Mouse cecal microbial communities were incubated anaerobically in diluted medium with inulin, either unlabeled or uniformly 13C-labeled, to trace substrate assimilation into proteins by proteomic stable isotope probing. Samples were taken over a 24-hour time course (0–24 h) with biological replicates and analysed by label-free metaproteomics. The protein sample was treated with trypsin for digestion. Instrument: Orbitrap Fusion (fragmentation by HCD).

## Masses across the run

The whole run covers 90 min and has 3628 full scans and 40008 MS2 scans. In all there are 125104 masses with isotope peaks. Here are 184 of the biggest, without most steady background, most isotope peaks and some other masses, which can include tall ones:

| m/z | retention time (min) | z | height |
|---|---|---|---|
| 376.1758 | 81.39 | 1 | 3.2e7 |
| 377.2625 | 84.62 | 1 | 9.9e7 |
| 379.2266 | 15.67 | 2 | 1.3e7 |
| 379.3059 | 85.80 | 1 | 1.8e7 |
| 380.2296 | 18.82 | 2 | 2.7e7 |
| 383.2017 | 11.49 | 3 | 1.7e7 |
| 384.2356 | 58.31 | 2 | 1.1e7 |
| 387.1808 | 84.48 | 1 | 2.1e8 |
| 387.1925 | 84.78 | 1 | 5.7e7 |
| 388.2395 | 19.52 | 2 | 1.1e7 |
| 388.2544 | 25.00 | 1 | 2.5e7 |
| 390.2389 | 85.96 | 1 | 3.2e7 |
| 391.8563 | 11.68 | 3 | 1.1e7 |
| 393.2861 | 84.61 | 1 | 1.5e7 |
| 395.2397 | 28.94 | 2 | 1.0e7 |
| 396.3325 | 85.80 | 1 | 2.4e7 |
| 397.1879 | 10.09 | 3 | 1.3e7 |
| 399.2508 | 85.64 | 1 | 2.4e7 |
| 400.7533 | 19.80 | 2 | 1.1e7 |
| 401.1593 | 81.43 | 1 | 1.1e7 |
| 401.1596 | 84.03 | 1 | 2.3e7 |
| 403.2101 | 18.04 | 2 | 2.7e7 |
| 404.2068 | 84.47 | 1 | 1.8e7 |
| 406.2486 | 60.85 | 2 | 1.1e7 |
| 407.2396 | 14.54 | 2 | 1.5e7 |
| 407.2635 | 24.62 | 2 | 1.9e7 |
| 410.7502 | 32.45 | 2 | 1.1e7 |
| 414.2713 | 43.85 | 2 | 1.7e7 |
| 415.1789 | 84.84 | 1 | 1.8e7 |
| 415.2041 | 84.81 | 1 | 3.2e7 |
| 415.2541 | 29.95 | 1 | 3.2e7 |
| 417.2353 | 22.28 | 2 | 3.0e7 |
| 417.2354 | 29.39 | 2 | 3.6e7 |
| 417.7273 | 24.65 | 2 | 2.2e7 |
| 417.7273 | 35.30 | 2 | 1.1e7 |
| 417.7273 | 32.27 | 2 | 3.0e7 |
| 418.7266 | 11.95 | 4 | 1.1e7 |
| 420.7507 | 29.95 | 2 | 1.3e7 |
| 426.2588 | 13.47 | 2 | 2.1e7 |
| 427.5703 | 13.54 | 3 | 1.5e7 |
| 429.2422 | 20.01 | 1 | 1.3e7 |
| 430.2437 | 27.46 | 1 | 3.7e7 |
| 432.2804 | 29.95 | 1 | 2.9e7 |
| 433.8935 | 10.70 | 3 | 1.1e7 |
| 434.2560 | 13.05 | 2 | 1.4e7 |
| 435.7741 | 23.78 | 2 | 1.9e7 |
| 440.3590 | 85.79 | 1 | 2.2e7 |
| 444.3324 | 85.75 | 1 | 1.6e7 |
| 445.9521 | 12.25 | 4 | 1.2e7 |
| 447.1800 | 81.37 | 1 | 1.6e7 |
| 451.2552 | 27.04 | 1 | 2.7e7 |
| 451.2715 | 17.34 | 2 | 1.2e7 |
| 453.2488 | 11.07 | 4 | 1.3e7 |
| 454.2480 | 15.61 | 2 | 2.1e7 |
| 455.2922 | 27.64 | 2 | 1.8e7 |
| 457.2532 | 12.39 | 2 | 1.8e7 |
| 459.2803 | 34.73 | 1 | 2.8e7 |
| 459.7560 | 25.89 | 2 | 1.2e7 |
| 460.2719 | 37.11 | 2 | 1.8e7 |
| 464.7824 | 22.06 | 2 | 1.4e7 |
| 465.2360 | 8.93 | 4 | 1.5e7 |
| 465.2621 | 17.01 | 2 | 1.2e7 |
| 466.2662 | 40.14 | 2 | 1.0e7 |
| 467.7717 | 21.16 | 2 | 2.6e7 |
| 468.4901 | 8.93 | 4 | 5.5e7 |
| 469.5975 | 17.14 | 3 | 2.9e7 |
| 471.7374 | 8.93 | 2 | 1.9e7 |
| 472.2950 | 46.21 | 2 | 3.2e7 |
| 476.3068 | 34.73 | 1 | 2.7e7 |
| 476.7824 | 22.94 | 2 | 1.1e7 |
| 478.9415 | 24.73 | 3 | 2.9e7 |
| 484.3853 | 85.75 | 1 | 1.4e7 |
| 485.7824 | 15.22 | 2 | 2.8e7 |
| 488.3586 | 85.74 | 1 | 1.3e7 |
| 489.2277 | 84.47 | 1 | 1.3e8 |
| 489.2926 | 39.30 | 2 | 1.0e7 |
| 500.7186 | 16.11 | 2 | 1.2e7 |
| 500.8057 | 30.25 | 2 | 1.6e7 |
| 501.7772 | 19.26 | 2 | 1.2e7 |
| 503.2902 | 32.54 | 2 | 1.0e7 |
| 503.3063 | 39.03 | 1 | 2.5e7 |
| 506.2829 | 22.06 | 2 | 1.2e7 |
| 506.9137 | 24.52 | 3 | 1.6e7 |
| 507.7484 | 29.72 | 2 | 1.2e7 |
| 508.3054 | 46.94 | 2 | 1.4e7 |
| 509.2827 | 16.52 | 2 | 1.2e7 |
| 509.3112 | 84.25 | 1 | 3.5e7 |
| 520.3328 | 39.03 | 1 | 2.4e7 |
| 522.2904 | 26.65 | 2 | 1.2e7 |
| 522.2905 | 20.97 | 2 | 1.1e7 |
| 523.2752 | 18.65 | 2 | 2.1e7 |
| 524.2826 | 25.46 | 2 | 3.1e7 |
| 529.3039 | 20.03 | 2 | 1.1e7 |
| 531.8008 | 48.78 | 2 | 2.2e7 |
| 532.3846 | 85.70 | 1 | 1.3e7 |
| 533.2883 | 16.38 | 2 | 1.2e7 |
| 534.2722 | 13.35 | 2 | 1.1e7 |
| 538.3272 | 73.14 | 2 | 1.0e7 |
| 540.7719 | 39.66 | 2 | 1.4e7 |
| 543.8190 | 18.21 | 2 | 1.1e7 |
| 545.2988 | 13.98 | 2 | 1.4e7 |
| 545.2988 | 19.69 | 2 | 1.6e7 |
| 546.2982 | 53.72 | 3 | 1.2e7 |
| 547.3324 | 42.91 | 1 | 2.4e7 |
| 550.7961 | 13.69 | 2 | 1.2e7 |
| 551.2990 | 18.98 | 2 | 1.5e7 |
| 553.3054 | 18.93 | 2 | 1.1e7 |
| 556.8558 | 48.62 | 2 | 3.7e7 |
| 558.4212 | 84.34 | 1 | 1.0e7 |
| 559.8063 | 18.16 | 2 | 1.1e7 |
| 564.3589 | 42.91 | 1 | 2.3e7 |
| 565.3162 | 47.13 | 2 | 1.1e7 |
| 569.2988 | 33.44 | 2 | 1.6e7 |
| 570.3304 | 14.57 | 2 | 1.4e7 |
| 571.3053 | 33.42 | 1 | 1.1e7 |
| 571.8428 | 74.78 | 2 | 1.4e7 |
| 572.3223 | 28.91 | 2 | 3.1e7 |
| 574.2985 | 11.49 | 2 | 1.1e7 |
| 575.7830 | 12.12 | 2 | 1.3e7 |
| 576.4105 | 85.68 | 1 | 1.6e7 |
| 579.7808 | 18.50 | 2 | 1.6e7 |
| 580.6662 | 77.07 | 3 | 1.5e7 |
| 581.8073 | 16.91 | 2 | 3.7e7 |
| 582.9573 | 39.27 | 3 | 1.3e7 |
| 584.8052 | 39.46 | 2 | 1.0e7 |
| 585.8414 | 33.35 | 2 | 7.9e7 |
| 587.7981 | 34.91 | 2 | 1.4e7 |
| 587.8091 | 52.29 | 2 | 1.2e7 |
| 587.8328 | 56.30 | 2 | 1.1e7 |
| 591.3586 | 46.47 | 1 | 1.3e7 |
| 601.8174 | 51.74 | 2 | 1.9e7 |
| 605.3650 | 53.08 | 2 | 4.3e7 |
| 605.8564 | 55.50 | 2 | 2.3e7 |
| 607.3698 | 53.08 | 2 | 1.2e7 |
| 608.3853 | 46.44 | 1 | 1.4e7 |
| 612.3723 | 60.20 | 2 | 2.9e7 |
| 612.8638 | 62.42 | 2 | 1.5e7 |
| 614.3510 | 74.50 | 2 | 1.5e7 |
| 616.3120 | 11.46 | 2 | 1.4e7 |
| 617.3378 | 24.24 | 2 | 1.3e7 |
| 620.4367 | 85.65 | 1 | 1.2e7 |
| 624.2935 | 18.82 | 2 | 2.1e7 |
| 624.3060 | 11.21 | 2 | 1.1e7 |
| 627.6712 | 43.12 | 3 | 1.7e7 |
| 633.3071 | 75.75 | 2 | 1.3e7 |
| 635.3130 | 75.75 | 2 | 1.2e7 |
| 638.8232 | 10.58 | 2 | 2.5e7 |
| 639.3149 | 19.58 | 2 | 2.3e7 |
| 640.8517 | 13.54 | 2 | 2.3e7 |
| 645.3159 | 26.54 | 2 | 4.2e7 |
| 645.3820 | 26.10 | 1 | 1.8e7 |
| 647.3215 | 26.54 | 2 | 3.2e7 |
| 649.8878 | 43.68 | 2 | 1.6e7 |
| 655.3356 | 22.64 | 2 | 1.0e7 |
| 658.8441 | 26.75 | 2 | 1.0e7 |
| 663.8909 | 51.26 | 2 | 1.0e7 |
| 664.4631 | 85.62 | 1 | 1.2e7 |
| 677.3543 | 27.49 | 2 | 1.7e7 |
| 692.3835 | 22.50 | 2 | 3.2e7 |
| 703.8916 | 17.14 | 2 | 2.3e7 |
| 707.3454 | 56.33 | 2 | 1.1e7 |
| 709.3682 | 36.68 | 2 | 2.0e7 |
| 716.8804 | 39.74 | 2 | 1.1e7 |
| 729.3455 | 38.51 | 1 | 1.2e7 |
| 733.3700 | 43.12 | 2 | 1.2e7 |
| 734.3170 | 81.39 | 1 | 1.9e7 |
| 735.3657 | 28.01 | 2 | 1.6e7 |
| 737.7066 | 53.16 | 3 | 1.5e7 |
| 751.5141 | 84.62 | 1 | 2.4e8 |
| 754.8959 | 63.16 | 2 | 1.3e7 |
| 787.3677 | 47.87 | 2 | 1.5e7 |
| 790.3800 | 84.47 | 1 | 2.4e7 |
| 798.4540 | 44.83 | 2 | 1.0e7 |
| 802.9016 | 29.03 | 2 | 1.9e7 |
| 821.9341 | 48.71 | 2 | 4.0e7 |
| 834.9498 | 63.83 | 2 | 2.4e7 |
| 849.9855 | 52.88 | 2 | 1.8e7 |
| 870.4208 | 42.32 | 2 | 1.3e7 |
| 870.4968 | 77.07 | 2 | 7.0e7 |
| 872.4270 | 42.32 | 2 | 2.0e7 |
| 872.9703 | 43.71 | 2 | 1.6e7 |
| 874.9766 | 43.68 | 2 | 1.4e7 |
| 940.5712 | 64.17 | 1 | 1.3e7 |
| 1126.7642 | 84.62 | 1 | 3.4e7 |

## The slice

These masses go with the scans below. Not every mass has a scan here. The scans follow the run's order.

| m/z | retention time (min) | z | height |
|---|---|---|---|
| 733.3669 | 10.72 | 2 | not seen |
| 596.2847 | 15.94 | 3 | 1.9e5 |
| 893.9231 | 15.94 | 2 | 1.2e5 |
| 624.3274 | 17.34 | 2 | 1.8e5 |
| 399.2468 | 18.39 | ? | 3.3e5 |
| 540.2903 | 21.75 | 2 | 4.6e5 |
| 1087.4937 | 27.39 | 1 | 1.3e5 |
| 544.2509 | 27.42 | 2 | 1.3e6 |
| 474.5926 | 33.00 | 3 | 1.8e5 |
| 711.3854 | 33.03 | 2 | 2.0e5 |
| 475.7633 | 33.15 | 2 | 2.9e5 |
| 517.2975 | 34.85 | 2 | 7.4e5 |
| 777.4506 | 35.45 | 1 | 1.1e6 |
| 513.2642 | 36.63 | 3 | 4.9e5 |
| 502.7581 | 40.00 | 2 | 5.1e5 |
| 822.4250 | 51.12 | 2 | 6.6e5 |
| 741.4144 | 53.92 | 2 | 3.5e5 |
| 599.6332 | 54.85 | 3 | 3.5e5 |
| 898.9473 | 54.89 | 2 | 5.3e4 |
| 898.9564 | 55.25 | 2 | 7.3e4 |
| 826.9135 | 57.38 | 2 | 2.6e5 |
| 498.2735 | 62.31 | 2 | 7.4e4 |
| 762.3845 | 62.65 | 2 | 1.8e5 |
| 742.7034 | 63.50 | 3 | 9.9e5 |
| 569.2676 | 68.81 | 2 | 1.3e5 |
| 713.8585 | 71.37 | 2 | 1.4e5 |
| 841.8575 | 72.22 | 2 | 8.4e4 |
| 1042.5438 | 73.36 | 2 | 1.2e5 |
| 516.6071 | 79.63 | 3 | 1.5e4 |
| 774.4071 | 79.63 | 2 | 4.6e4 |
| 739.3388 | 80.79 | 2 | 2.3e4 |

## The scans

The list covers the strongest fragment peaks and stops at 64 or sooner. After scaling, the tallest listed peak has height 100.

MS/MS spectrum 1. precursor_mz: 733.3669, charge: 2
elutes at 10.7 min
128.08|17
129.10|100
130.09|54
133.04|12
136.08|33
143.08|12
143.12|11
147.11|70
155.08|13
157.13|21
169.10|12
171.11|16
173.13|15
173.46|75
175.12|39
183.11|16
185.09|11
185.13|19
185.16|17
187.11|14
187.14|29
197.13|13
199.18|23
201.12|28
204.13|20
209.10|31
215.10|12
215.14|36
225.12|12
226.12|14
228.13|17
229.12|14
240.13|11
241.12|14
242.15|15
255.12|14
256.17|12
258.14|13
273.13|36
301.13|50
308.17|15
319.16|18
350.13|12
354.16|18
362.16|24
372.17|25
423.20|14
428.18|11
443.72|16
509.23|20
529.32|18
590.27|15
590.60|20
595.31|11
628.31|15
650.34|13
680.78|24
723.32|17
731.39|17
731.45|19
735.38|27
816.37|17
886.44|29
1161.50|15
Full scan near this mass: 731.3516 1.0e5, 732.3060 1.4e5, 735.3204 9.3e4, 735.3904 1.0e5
Fragment assignments: -
Candidates: no confident match

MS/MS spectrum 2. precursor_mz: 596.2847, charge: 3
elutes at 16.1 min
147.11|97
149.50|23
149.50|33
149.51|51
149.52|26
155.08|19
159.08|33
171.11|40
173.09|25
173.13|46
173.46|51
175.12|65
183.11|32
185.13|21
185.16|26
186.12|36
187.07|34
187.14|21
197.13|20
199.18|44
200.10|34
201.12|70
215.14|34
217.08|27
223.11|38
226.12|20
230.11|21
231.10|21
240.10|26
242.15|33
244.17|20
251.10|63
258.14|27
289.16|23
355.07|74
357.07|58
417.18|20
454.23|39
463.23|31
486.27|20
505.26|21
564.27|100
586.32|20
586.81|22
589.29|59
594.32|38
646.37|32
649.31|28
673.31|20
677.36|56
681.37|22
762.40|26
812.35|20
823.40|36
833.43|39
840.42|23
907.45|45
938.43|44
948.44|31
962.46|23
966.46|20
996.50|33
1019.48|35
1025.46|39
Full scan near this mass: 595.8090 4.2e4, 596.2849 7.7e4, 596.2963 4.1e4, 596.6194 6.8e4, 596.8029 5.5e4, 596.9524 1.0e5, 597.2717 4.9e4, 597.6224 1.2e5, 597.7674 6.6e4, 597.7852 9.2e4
Fragment assignments: y5+ at 564.27, y1+ at 175.12, y6+ at 677.36, b2+ at 186.12, y4+ at 463.23, y7+ at 840.42, b6+ at 586.32
Candidates: {"GKTEIGSNC[+57.0215]YITNSSR": "90%"}

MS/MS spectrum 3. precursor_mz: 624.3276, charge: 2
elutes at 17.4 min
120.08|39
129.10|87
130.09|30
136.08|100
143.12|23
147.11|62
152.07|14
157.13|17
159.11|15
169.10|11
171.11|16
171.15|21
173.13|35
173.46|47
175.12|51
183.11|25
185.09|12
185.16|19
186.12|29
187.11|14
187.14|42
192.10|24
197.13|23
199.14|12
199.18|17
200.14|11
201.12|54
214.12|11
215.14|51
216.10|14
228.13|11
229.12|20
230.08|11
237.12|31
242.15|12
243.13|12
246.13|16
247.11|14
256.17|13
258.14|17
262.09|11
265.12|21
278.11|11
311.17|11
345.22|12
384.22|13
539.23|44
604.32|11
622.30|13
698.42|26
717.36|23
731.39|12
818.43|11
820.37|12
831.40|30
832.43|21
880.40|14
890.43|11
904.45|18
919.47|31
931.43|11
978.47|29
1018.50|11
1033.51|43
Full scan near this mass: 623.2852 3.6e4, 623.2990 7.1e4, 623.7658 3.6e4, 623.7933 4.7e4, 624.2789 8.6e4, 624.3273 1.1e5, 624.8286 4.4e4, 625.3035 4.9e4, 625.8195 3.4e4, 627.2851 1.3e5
Fragment assignments: y1-H2O+ at 129.10, y1+ at 147.11, b2+ at 215.14, y9+ at 1033.51, a2+ at 187.14, y8+ at 919.47, y1-NH3+ at 130.09, b2-H2O+ at 197.13, y2-H2O+ at 258.14, y6+ at 731.39, b3-H2O+ at 311.17
Candidates: {"LTNSTQDVLEK": "99%"}

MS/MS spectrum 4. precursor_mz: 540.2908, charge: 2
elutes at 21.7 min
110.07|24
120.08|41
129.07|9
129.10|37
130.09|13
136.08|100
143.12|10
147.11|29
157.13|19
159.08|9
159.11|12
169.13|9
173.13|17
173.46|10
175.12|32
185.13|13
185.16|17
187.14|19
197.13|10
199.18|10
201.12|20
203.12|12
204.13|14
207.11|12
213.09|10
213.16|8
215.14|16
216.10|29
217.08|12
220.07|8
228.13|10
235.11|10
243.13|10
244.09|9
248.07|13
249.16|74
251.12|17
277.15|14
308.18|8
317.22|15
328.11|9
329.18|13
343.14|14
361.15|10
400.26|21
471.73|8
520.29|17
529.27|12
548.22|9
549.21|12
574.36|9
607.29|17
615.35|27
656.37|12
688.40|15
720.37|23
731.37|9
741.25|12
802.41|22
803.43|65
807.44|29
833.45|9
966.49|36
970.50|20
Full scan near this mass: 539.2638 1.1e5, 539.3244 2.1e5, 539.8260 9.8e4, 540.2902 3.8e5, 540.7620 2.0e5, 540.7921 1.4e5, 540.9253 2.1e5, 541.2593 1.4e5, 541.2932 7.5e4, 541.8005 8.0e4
Fragment assignments: Y immonium at 136.08, a2+ at 249.16, y8+ at 803.43, y1-H2O+ at 129.10, y9+ at 966.49, y1+ at 147.11, y3+ at 317.22, y7+ at 688.40, b2+ at 277.15, y1-NH3+ at 130.09, y6+ at 574.36
Candidates: {"IYDNGTVGLK": "95%"}

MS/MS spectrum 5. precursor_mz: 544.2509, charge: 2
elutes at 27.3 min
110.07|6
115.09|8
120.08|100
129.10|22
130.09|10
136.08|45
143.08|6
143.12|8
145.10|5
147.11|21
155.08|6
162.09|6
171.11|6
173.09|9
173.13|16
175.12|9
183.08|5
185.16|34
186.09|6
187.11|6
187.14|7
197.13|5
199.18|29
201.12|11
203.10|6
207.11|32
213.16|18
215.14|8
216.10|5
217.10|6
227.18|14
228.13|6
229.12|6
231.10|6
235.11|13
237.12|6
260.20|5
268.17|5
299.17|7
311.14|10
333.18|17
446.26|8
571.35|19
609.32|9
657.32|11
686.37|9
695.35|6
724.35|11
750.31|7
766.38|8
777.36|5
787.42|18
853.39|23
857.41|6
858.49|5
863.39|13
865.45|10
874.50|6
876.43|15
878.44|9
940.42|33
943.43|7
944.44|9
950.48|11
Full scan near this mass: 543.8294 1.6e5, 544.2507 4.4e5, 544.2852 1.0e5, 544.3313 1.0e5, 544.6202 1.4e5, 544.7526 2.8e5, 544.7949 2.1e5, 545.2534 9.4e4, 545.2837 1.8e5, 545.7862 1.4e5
Fragment assignments: F immonium at 120.08, Y immonium at 136.08, y8+ at 940.42, a2+ at 207.11, y7+ at 853.39, y1-H2O+ at 129.10, y1+ at 147.11, y3+ at 333.18, b2+ at 235.11, y6+ at 724.35, y1-NH3+ at 130.09, y5+ at 609.32, int. LG-CO at 143.12, y4+ at 446.26, int. LG at 171.11, b2-H2O+ at 217.10
Candidates: {"FSEDYLGEK": "99%"}

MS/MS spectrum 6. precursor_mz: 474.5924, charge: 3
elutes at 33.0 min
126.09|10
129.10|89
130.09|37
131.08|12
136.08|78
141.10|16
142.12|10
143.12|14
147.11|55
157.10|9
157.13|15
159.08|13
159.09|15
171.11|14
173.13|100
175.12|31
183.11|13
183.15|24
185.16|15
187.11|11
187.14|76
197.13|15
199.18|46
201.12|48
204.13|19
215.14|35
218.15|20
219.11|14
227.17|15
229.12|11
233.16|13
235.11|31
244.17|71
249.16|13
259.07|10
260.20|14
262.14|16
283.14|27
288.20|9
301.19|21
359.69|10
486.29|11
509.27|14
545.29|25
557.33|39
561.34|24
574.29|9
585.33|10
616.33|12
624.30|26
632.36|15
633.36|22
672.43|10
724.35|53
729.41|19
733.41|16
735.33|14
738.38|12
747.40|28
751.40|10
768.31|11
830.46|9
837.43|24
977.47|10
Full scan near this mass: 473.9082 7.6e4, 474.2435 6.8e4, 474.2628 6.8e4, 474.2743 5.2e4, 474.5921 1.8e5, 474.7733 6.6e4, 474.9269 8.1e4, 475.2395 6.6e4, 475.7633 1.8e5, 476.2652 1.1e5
Fragment assignments: y1-H2O+ at 129.10, y1+ at 147.11, y2-NH3+ at 201.12, b5+ at 557.33, y1-NH3+ at 130.09, y6+ at 624.30, y2+ at 218.15, y5+ at 509.27, y7-NH3+ at 735.33, y3++ at 183.11
Candidates: {"KILSDIQDGSFAK": "99%"}

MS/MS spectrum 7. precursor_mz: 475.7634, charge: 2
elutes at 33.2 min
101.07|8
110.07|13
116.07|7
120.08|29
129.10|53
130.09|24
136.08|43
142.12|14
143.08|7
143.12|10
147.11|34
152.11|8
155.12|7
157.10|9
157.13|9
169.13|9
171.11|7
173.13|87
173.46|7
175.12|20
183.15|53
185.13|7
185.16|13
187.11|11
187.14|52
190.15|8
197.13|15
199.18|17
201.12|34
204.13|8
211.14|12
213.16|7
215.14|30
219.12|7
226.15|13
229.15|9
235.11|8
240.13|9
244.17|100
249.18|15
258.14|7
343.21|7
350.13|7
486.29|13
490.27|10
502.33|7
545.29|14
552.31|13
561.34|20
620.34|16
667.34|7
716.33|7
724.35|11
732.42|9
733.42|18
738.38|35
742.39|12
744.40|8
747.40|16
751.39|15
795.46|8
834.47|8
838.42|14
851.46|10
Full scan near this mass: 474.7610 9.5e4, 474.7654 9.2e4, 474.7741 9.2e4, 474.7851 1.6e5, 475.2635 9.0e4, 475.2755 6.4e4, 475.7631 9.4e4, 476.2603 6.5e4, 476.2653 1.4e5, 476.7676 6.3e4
Fragment assignments: a3+ at 244.17, a2+ at 173.13, y1-H2O+ at 129.10, y1+ at 147.11, b2+ at 201.12, F immonium at 120.08, y1-NH3+ at 130.09, y5+ at 561.34, y7+ at 747.40, y2-NH3+ at 187.11, b7+ at 744.40, y2+ at 204.13
Candidates: {"TVADPFIGK isolated at M+3": "90%"}

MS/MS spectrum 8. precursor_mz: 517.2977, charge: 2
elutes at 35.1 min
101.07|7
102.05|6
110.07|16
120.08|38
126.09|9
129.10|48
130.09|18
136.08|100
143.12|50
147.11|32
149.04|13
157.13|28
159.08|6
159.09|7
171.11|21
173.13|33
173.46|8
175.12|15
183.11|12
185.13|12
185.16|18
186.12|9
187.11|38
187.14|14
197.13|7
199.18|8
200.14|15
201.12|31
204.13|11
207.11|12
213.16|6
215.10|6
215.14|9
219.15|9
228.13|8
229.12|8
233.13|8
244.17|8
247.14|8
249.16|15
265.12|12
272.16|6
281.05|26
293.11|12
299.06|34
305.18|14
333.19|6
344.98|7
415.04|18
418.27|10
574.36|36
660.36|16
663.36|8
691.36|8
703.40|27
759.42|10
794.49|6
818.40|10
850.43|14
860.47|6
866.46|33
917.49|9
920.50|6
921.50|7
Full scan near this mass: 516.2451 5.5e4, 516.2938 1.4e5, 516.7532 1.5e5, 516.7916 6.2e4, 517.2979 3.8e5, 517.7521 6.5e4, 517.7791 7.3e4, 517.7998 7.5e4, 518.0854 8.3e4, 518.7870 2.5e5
Fragment assignments: a2+ at 143.12, y1-H2O+ at 129.10, b9-H2O+ at 866.46, y1+ at 147.11, b2+ at 171.11, y1-NH3+ at 130.09, y6+ at 660.36, y7+ at 759.42, y9+ at 917.49, a3+ at 244.17, b3+ at 272.16, y8+ at 860.47
Candidates: {"LGTVDLDAVK isolated at M+3": "98%"}

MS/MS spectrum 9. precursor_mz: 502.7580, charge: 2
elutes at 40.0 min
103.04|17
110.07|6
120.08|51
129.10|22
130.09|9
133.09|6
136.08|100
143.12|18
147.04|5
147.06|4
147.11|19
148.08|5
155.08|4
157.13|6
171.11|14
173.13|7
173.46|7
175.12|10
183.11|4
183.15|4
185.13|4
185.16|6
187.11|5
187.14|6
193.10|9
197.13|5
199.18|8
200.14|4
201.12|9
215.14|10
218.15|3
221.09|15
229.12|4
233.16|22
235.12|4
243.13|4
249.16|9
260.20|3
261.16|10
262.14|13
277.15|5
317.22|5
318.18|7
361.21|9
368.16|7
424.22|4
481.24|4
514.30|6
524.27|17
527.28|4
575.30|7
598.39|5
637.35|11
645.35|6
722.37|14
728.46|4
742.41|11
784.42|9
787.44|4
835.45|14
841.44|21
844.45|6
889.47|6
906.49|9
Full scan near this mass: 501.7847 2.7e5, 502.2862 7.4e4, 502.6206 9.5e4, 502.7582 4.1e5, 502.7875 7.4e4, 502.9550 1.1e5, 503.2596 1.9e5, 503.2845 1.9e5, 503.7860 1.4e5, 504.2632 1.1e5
Fragment assignments: Y immonium at 136.08, F immonium at 120.08, y1-H2O+ at 129.10, int. FI-CO at 233.16, y7+ at 841.44, y1+ at 147.11, y4+ at 524.27, b2+ at 221.09, y2+ at 262.14, y5+ at 637.35, int. FI at 261.16, a2+ at 193.10, int. IY-CO at 249.16, y1-NH3+ at 130.09, y3+ at 361.21, y6+ at 784.42, int. GFI at 318.18, b3+ at 368.16, int. IY at 277.15, b4+ at 481.24, int. FIY at 424.22
Candidates: {"YGFIYVDK": "99%"}

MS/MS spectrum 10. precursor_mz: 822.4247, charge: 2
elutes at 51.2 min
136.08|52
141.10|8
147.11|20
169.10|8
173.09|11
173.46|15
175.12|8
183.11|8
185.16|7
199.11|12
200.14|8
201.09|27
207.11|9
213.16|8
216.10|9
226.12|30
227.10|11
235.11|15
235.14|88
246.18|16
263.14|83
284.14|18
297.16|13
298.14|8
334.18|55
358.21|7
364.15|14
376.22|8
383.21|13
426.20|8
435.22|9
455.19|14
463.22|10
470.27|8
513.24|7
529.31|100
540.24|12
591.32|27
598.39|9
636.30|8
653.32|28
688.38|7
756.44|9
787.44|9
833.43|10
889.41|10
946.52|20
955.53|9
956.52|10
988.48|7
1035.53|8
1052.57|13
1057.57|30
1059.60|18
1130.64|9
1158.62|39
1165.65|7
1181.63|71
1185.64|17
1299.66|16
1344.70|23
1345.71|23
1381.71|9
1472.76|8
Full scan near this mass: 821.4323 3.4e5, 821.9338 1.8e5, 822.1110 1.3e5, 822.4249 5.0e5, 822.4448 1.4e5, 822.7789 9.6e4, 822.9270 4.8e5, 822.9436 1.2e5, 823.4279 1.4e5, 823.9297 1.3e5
Fragment assignments: y4+ at 529.31, a2+ at 235.14, b2+ at 263.14, y10+ at 1181.63, b3+ at 334.18, Y immonium at 136.08, int. PQ[+0.9840]AQNI at 653.32, int. AE at 201.09, y10++ at 591.32, y1+ at 147.11, int. PW at 284.14, y2+ at 246.18, int. YA at 235.11, int. YAE at 364.15, int. PWV at 383.21, int. EP-CO at 199.11, int. PQ[+0.9840]AQN at 540.24, int. AE-CO at 173.09, int. EP at 227.10, b4+ at 463.22, y12+ at 1381.71, y6+ at 756.44, int. YA-CO at 207.11, a4+ at 435.22, y8+ at 955.53, int. PQ[+0.9840]AQ at 426.20, int. AEP at 298.14
Candidates: {"VYAEPQ[+0.9840]AQNIPWVK": "55%", "VYAEPQAQ[+0.9840]NIPWVK": "40%"}
Too few site-determining ions to place the modification firmly.

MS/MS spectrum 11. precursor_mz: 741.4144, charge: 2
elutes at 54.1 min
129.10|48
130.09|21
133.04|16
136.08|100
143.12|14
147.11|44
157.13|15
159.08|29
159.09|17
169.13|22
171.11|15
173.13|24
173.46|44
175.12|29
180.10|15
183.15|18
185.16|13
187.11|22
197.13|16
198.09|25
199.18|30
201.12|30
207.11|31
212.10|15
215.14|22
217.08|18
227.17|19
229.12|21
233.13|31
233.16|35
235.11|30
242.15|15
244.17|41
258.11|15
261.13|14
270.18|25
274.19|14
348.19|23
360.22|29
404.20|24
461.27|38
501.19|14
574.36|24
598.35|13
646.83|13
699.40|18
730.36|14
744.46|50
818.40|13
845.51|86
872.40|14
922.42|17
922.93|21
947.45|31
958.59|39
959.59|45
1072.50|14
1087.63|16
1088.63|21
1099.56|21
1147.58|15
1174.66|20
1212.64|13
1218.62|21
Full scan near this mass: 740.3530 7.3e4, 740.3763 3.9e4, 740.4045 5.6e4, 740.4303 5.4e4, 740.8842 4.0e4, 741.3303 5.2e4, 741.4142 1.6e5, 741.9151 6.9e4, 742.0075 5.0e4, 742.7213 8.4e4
Fragment assignments: a2+ at 129.10, y1+ at 147.11, y2+ at 244.17, b3+ at 270.18, y1-NH3+ at 130.09, y11+ at 1099.56, y7+ at 699.40, y6+ at 598.35, y12+ at 1212.64
Candidates: {"VGILDADVTGPSIPK": "90%"}

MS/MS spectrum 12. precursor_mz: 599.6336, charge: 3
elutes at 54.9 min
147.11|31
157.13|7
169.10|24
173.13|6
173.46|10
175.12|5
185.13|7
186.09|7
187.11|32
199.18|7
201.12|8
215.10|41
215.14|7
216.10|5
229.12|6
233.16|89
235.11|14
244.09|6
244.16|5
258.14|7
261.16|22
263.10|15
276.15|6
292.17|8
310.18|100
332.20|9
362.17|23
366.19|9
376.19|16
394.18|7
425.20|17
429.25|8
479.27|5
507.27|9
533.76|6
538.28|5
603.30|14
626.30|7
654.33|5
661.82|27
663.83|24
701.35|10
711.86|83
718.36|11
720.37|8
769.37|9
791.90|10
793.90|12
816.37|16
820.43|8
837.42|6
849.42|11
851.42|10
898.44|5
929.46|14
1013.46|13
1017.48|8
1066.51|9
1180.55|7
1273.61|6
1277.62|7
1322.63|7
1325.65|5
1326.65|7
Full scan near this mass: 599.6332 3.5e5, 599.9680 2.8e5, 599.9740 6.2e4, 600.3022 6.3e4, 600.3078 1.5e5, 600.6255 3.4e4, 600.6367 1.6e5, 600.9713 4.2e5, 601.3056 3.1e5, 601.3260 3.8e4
Fragment assignments: y2+ at 310.18, int. FI-CO at 233.16, b2+ at 215.10, a2+ at 187.11, y1+ at 147.11, y11++ at 661.82, b3+ at 362.17, int. FI at 261.16, y3+ at 425.20, int. DFI at 376.19, y6+ at 816.37, int. DF at 263.10, int. DF-CO at 235.11, y7+ at 929.46, y14++ at 849.42, y12++ at 718.36, y5+ at 701.35, y13++ at 791.90, y8+ at 1066.51, int. FIA at 332.20, int. ID-CO at 201.12, y2-H2O+ at 292.17, int. IA-CO at 157.13, y9+ at 1180.55, y11+ at 1322.63, y10++ at 626.30, int. AANH at 394.18, int. AN at 186.09, int. IA at 185.13, y8++ at 533.76, int. ID at 229.12, y4+ at 538.28
Candidates: {"VDFIAANHIDYIDYK": "99%"}

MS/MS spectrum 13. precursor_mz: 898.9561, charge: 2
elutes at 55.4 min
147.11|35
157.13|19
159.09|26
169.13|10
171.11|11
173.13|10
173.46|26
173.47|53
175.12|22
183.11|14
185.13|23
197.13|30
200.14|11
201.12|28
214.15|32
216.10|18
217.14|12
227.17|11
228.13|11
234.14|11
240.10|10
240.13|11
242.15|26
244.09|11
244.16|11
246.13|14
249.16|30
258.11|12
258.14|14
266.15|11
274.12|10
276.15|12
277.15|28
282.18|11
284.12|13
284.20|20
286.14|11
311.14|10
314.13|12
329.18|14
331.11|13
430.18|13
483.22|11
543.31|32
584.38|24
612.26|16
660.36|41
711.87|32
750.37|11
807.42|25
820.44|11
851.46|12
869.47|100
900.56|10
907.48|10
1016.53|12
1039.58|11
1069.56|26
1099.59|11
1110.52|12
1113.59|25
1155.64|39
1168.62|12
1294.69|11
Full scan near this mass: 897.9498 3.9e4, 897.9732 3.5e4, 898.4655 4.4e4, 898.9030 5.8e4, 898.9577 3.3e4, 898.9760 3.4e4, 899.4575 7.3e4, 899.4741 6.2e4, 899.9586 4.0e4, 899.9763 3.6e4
Fragment assignments: y6+ at 660.36, y1+ at 147.11, a2+ at 214.15, y9+ at 1069.56, b2+ at 242.15, y7+ at 807.42, b6-NH3+ at 612.26, int. LSG at 258.14, b3+ at 329.18, int. PTD at 314.13, y10+ at 1168.62, b5-NH3+ at 483.22, y2+ at 234.14, int. LSG-H2O at 240.13
Candidates: {"QLSGNEVYVFPTDISK": "99%"}

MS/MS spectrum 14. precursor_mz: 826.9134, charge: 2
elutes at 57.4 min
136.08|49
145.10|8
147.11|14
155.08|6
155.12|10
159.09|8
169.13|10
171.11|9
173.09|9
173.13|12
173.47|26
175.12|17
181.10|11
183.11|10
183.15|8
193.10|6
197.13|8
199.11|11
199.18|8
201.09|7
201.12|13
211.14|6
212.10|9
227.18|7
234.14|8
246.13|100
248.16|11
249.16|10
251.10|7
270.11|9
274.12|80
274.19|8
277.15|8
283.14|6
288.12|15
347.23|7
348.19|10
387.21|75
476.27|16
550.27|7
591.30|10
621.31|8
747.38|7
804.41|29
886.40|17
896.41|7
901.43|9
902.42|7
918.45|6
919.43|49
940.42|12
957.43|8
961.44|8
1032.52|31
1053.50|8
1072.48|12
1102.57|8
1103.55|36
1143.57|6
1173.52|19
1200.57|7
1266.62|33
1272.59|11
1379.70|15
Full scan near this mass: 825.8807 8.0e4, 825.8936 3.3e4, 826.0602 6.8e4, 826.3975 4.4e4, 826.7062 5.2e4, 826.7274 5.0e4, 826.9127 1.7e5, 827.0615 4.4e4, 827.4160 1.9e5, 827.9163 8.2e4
Fragment assignments: a2+ at 246.13, b2+ at 274.12, b3+ at 387.21, Y immonium at 136.08, y9+ at 919.43, y11+ at 1103.55, y12+ at 1266.62, y10+ at 1032.52, y8+ at 804.41, y4+ at 476.27, y13+ at 1379.70, y1+ at 147.11, int. VT at 201.12, int. VT-CO at 173.13, y2+ at 248.16, int. LY-CO at 249.16, int. VT-H2O at 183.11, int. LYA at 348.19, y5+ at 591.30, y9-H2O+ at 901.43, int. LY at 277.15, int. LL-CO at 199.18, b5+ at 621.31, y3+ at 347.23, b4+ at 550.27, int. LL at 227.18, y7+ at 747.38
Candidates: {"C[+57.0215]LLYALN[+0.9840]GGVDEVTK": "99%"}

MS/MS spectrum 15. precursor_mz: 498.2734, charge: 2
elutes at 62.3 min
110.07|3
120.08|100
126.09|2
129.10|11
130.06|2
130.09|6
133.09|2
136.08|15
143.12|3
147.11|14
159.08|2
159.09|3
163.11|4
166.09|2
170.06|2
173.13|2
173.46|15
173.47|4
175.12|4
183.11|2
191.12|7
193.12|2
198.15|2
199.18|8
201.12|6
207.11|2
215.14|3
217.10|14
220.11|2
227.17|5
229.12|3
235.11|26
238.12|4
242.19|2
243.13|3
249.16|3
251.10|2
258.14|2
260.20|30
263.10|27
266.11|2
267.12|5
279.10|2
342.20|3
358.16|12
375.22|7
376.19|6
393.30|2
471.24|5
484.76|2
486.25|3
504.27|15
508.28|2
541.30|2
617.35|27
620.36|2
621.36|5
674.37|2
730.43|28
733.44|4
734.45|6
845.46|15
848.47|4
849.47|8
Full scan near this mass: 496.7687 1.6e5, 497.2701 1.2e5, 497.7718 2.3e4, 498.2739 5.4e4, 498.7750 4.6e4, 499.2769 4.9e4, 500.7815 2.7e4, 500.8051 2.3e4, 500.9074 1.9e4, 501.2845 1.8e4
Fragment assignments: F immonium at 120.08, y2+ at 260.20, y6+ at 730.43, y5+ at 617.35, b2+ at 263.10, a2+ at 235.11, y7+ at 845.46, y4+ at 504.27, y1+ at 147.11, int. LED at 358.16, y1-H2O+ at 129.10, int. IL-CO at 199.18, y3+ at 375.22, int. DI-CO at 201.12, y1-NH3+ at 130.09, b3+ at 376.19, int. DILE at 471.24, int. IL at 227.17, int. LE-CO at 215.14, int. DIL at 342.20, int. DI at 229.12, y4-H2O+ at 486.25, int. LE at 243.13, y2-H2O+ at 242.19
Candidates: {"FDILEDLK isolated at M+3": "99%"}

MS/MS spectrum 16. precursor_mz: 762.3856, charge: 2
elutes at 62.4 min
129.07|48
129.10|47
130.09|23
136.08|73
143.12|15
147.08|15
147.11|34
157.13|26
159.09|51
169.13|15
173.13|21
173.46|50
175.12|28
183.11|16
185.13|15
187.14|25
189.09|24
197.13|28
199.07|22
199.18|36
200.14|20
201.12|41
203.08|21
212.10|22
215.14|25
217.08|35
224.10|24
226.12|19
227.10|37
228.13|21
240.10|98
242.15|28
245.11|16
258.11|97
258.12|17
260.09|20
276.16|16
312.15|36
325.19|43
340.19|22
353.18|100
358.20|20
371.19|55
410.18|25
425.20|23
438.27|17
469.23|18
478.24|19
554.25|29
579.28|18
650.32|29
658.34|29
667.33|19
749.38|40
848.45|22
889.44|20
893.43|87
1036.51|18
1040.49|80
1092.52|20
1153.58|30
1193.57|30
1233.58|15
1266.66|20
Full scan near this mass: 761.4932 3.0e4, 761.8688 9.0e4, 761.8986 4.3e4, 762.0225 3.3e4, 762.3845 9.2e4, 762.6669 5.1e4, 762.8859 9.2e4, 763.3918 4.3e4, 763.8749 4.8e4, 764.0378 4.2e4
Fragment assignments: b3-H2O+ at 353.18, b2-H2O+ at 240.10, b2+ at 258.11, y7+ at 893.43, y8+ at 1040.49, Y immonium at 136.08, b3+ at 371.19, y1-H2O+ at 129.10, y1+ at 147.11, y9+ at 1153.58, y4+ at 554.25, y1-NH3+ at 130.09, y3+ at 425.20, int. PEI at 340.19, y10+ at 1266.66, y5+ at 667.33, int. PEIE at 469.23, y2-NH3+ at 245.11
Candidates: {"EQLIFPEIEYDK": "75%", "EQIIFPEIEYDK": "25%"}
I/L variants: identical fragment masses.

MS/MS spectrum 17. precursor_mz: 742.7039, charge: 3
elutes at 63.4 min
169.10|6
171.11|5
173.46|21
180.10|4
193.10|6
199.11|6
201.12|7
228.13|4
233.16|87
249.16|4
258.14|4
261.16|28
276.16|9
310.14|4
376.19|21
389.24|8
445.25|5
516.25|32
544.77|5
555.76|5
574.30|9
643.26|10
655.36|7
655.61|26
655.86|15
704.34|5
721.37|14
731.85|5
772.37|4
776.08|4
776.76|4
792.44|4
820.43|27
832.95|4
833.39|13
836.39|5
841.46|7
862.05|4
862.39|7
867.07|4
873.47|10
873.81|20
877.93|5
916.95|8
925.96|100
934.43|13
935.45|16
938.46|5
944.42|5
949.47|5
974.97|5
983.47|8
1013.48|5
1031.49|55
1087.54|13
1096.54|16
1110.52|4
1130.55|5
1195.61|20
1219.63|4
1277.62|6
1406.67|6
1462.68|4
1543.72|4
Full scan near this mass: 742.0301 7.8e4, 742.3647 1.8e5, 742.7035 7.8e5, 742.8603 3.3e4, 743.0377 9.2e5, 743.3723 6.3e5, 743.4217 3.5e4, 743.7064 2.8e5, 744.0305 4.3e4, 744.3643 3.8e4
Fragment assignments: -
Candidates: none found

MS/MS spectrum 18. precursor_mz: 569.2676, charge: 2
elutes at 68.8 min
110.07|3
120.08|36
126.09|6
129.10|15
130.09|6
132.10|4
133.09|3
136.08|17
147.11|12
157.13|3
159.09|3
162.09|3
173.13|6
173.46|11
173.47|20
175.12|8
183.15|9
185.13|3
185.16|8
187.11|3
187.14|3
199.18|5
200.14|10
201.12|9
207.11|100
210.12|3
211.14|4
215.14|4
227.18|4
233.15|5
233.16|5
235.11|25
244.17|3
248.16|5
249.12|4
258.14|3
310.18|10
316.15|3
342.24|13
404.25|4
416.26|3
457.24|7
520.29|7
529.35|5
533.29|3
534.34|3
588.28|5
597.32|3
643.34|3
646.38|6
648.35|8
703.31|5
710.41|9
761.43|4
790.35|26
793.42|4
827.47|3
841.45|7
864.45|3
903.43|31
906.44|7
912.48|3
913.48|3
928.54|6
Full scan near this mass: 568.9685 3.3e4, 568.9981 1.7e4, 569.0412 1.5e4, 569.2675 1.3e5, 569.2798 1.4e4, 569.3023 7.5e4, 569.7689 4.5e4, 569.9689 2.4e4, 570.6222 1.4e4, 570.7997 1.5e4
Fragment assignments: a2+ at 207.11, F immonium at 120.08, y7+ at 903.43, y6+ at 790.35, b2+ at 235.11, Y immonium at 136.08, y1-H2O+ at 129.10, y1+ at 147.11, y2+ at 310.18, int. LS at 201.12, y3+ at 457.24, int. LS-CO at 173.13, y1-NH3+ at 130.09, y4+ at 588.28, y5+ at 703.31, int. LSD at 316.15
Candidates: {"SFLSDMFYK": "99%"}

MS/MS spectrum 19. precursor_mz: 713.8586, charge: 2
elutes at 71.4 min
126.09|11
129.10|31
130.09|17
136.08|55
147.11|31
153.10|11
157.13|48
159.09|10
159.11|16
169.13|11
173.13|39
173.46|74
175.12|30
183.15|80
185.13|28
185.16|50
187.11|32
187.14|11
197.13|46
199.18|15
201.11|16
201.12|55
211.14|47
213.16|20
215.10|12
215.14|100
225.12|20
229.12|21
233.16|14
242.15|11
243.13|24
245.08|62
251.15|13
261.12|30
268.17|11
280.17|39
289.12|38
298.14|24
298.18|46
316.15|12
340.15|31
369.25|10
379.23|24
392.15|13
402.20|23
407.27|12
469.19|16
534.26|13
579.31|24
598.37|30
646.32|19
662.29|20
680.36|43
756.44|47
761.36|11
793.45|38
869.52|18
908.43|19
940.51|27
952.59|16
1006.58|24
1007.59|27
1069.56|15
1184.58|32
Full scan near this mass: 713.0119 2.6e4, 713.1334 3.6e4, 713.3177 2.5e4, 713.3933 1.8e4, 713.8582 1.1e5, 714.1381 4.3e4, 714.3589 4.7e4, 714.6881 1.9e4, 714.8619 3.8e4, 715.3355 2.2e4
Fragment assignments: a2+ at 215.14, y6+ at 680.36, y7+ at 793.45, y10+ at 1184.58, y1+ at 147.11, y1-H2O+ at 129.10, b3-H2O+ at 340.15, y8+ at 940.51, y5+ at 579.31, b2+ at 243.13, b2-H2O+ at 225.12, y1-NH3+ at 130.09, b4-H2O+ at 469.19, y9+ at 1069.56, int. DEF at 392.15, y3+ at 407.27
Candidates: {"EIDEFLTGDFIK": "99%"}

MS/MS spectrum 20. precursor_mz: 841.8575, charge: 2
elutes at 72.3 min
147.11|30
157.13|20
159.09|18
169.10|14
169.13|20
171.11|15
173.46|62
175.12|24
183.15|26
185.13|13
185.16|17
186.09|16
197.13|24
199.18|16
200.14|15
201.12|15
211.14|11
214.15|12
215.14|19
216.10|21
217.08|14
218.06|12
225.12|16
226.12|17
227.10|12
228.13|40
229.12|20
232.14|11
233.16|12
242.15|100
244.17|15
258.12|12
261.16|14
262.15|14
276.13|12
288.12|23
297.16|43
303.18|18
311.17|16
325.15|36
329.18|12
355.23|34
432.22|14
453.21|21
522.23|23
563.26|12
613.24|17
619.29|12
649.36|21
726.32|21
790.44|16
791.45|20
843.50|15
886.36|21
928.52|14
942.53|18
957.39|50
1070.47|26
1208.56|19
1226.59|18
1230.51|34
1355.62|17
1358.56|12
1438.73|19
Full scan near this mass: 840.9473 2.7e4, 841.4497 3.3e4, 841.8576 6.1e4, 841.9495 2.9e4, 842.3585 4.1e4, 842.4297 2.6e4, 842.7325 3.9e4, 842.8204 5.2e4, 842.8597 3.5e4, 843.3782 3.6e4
Fragment assignments: b9+ at 957.39, a4+ at 297.16, b4+ at 325.15, y10+ at 1230.51, y9+ at 1070.47, y1+ at 175.12, y7+ at 886.36, b7+ at 726.32, b5+ at 453.21, y3+ at 303.18, b6+ at 613.24, y4+ at 432.22, y5+ at 563.26, y11+ at 1358.56, y2+ at 232.14
Candidates: {"AN[-17.0265]GVQC[+57.0215]LAC[+57.0215]YMEAGR": "35%"}

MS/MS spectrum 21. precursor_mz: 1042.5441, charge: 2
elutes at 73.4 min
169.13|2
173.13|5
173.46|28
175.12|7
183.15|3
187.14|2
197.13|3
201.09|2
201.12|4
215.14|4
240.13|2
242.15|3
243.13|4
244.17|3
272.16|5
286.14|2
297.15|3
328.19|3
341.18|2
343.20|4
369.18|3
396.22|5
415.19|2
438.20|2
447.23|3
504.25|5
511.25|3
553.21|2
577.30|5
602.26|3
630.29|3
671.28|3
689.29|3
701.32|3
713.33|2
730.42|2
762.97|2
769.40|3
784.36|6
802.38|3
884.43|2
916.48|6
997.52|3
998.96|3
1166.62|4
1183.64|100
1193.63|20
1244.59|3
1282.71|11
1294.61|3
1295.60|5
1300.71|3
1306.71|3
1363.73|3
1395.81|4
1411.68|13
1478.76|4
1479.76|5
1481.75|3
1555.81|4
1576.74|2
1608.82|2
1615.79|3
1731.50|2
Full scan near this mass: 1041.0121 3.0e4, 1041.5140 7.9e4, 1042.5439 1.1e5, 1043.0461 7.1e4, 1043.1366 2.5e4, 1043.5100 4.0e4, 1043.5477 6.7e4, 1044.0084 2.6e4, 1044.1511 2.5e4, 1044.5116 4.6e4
Fragment assignments: y12+ at 1183.64, y13+ at 1282.71, y1+ at 175.12, y9+ at 916.48, b8-H2O+ at 784.36, y5+ at 504.25, a2+ at 173.13, b5-H2O+ at 396.22, b3+ at 272.16, b4+ at 343.20, y15+ at 1555.81, y12-NH3+ at 1166.62, int. EI-CO at 215.14, b2+ at 201.12, int. EI at 243.13, y15-H2O++ at 769.40, b8+ at 802.38, b7+ at 689.29, int. VP at 197.13, y4+ at 447.23, a3+ at 244.17, b6-H2O+ at 511.25, int. VAA at 242.15, b7-H2O+ at 671.28, y7+ at 730.42, int. VP-CO at 169.13
Candidates: {"TVAAADC[+57.0215]LVPGIGEIIGGSQR": "99%"}

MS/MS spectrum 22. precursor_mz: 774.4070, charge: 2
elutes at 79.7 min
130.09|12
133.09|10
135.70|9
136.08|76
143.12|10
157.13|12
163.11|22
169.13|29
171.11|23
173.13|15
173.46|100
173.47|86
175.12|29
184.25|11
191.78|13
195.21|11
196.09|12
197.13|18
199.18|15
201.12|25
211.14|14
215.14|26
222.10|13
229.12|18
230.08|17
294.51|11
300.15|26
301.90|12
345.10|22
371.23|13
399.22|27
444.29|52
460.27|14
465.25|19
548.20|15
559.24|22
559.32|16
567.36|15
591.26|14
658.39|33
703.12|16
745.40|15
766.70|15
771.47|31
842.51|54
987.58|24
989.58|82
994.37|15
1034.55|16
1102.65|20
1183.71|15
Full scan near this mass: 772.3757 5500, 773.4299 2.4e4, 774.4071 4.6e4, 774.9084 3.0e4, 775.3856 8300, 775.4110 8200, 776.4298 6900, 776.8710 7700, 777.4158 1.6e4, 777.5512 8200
Fragment assignments: y9+ at 989.58, y8+ at 842.51, y4+ at 444.29, y6+ at 658.39, y7+ at 771.47, y1+ at 175.12, int. ALVD at 399.22, b4+ at 345.10, b6+ at 559.24, y10+ at 1102.65, b3+ at 230.08, y5+ at 559.32
Candidates: {"GGDDTLFALVDGVLR": "99%"}

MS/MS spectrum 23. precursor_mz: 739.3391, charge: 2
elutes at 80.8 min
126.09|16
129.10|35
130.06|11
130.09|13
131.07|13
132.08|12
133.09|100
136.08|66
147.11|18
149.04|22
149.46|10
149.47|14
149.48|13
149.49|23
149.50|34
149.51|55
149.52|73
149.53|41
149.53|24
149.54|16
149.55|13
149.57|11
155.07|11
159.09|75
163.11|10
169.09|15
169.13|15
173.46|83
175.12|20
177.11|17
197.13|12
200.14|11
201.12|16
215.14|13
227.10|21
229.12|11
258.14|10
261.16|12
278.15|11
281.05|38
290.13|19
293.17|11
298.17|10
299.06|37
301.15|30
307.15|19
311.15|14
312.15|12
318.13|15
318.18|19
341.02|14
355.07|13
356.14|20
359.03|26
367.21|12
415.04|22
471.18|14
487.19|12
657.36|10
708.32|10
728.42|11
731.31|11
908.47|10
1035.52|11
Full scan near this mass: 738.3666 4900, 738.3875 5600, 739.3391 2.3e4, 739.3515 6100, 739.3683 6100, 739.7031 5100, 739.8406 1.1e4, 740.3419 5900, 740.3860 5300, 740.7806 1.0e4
Fragment assignments: -
Candidates: no reliable match

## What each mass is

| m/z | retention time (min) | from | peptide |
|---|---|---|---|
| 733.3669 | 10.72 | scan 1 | unknown |
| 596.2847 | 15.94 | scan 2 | GKTEIGSNC[+57.0215]YITNSSR |
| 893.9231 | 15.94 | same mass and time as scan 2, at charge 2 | GKTEIGSNC[+57.0215]YITNSSR |
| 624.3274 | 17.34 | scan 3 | LTNSTQDVLEK |
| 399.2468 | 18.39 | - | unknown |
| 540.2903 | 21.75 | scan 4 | IYDNGTVGLK |
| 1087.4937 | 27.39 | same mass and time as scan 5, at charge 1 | FSEDYLGEK |
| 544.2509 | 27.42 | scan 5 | FSEDYLGEK |
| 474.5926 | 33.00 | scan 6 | KILSDIQDGSFAK |
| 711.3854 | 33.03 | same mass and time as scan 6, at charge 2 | KILSDIQDGSFAK |
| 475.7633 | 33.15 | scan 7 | TVADPFIGK isolated at M+3 |
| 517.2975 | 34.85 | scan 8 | LGTVDLDAVK isolated at M+3 |
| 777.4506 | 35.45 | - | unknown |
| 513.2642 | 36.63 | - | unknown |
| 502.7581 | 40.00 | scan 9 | YGFIYVDK |
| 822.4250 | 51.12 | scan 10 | VYAEPQ[+0.9840]AQNIPWVK (site uncertain) |
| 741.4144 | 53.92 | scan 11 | VGILDADVTGPSIPK |
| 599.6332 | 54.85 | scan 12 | VDFIAANHIDYIDYK |
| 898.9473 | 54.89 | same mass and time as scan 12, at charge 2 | VDFIAANHIDYIDYK |
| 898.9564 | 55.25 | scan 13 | QLSGNEVYVFPTDISK |
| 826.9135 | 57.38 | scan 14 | C[+57.0215]LLYALN[+0.9840]GGVDEVTK |
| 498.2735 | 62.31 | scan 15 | FDILEDLK isolated at M+3 |
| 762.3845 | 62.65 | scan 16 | EQLIFPEIEYDK (I or L uncertain) |
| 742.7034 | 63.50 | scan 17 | unknown |
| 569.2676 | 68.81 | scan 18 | SFLSDMFYK |
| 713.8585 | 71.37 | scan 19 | EIDEFLTGDFIK |
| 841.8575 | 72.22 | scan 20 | AN[-17.0265]GVQC[+57.0215]LAC[+57.0215]YMEAGR (only a guess) |
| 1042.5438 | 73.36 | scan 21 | TVAAADC[+57.0215]LVPGIGEIIGGSQR |
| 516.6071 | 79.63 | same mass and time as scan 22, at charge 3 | GGDDTLFALVDGVLR |
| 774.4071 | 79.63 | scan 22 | GGDDTLFALVDGVLR |
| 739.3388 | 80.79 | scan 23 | unknown |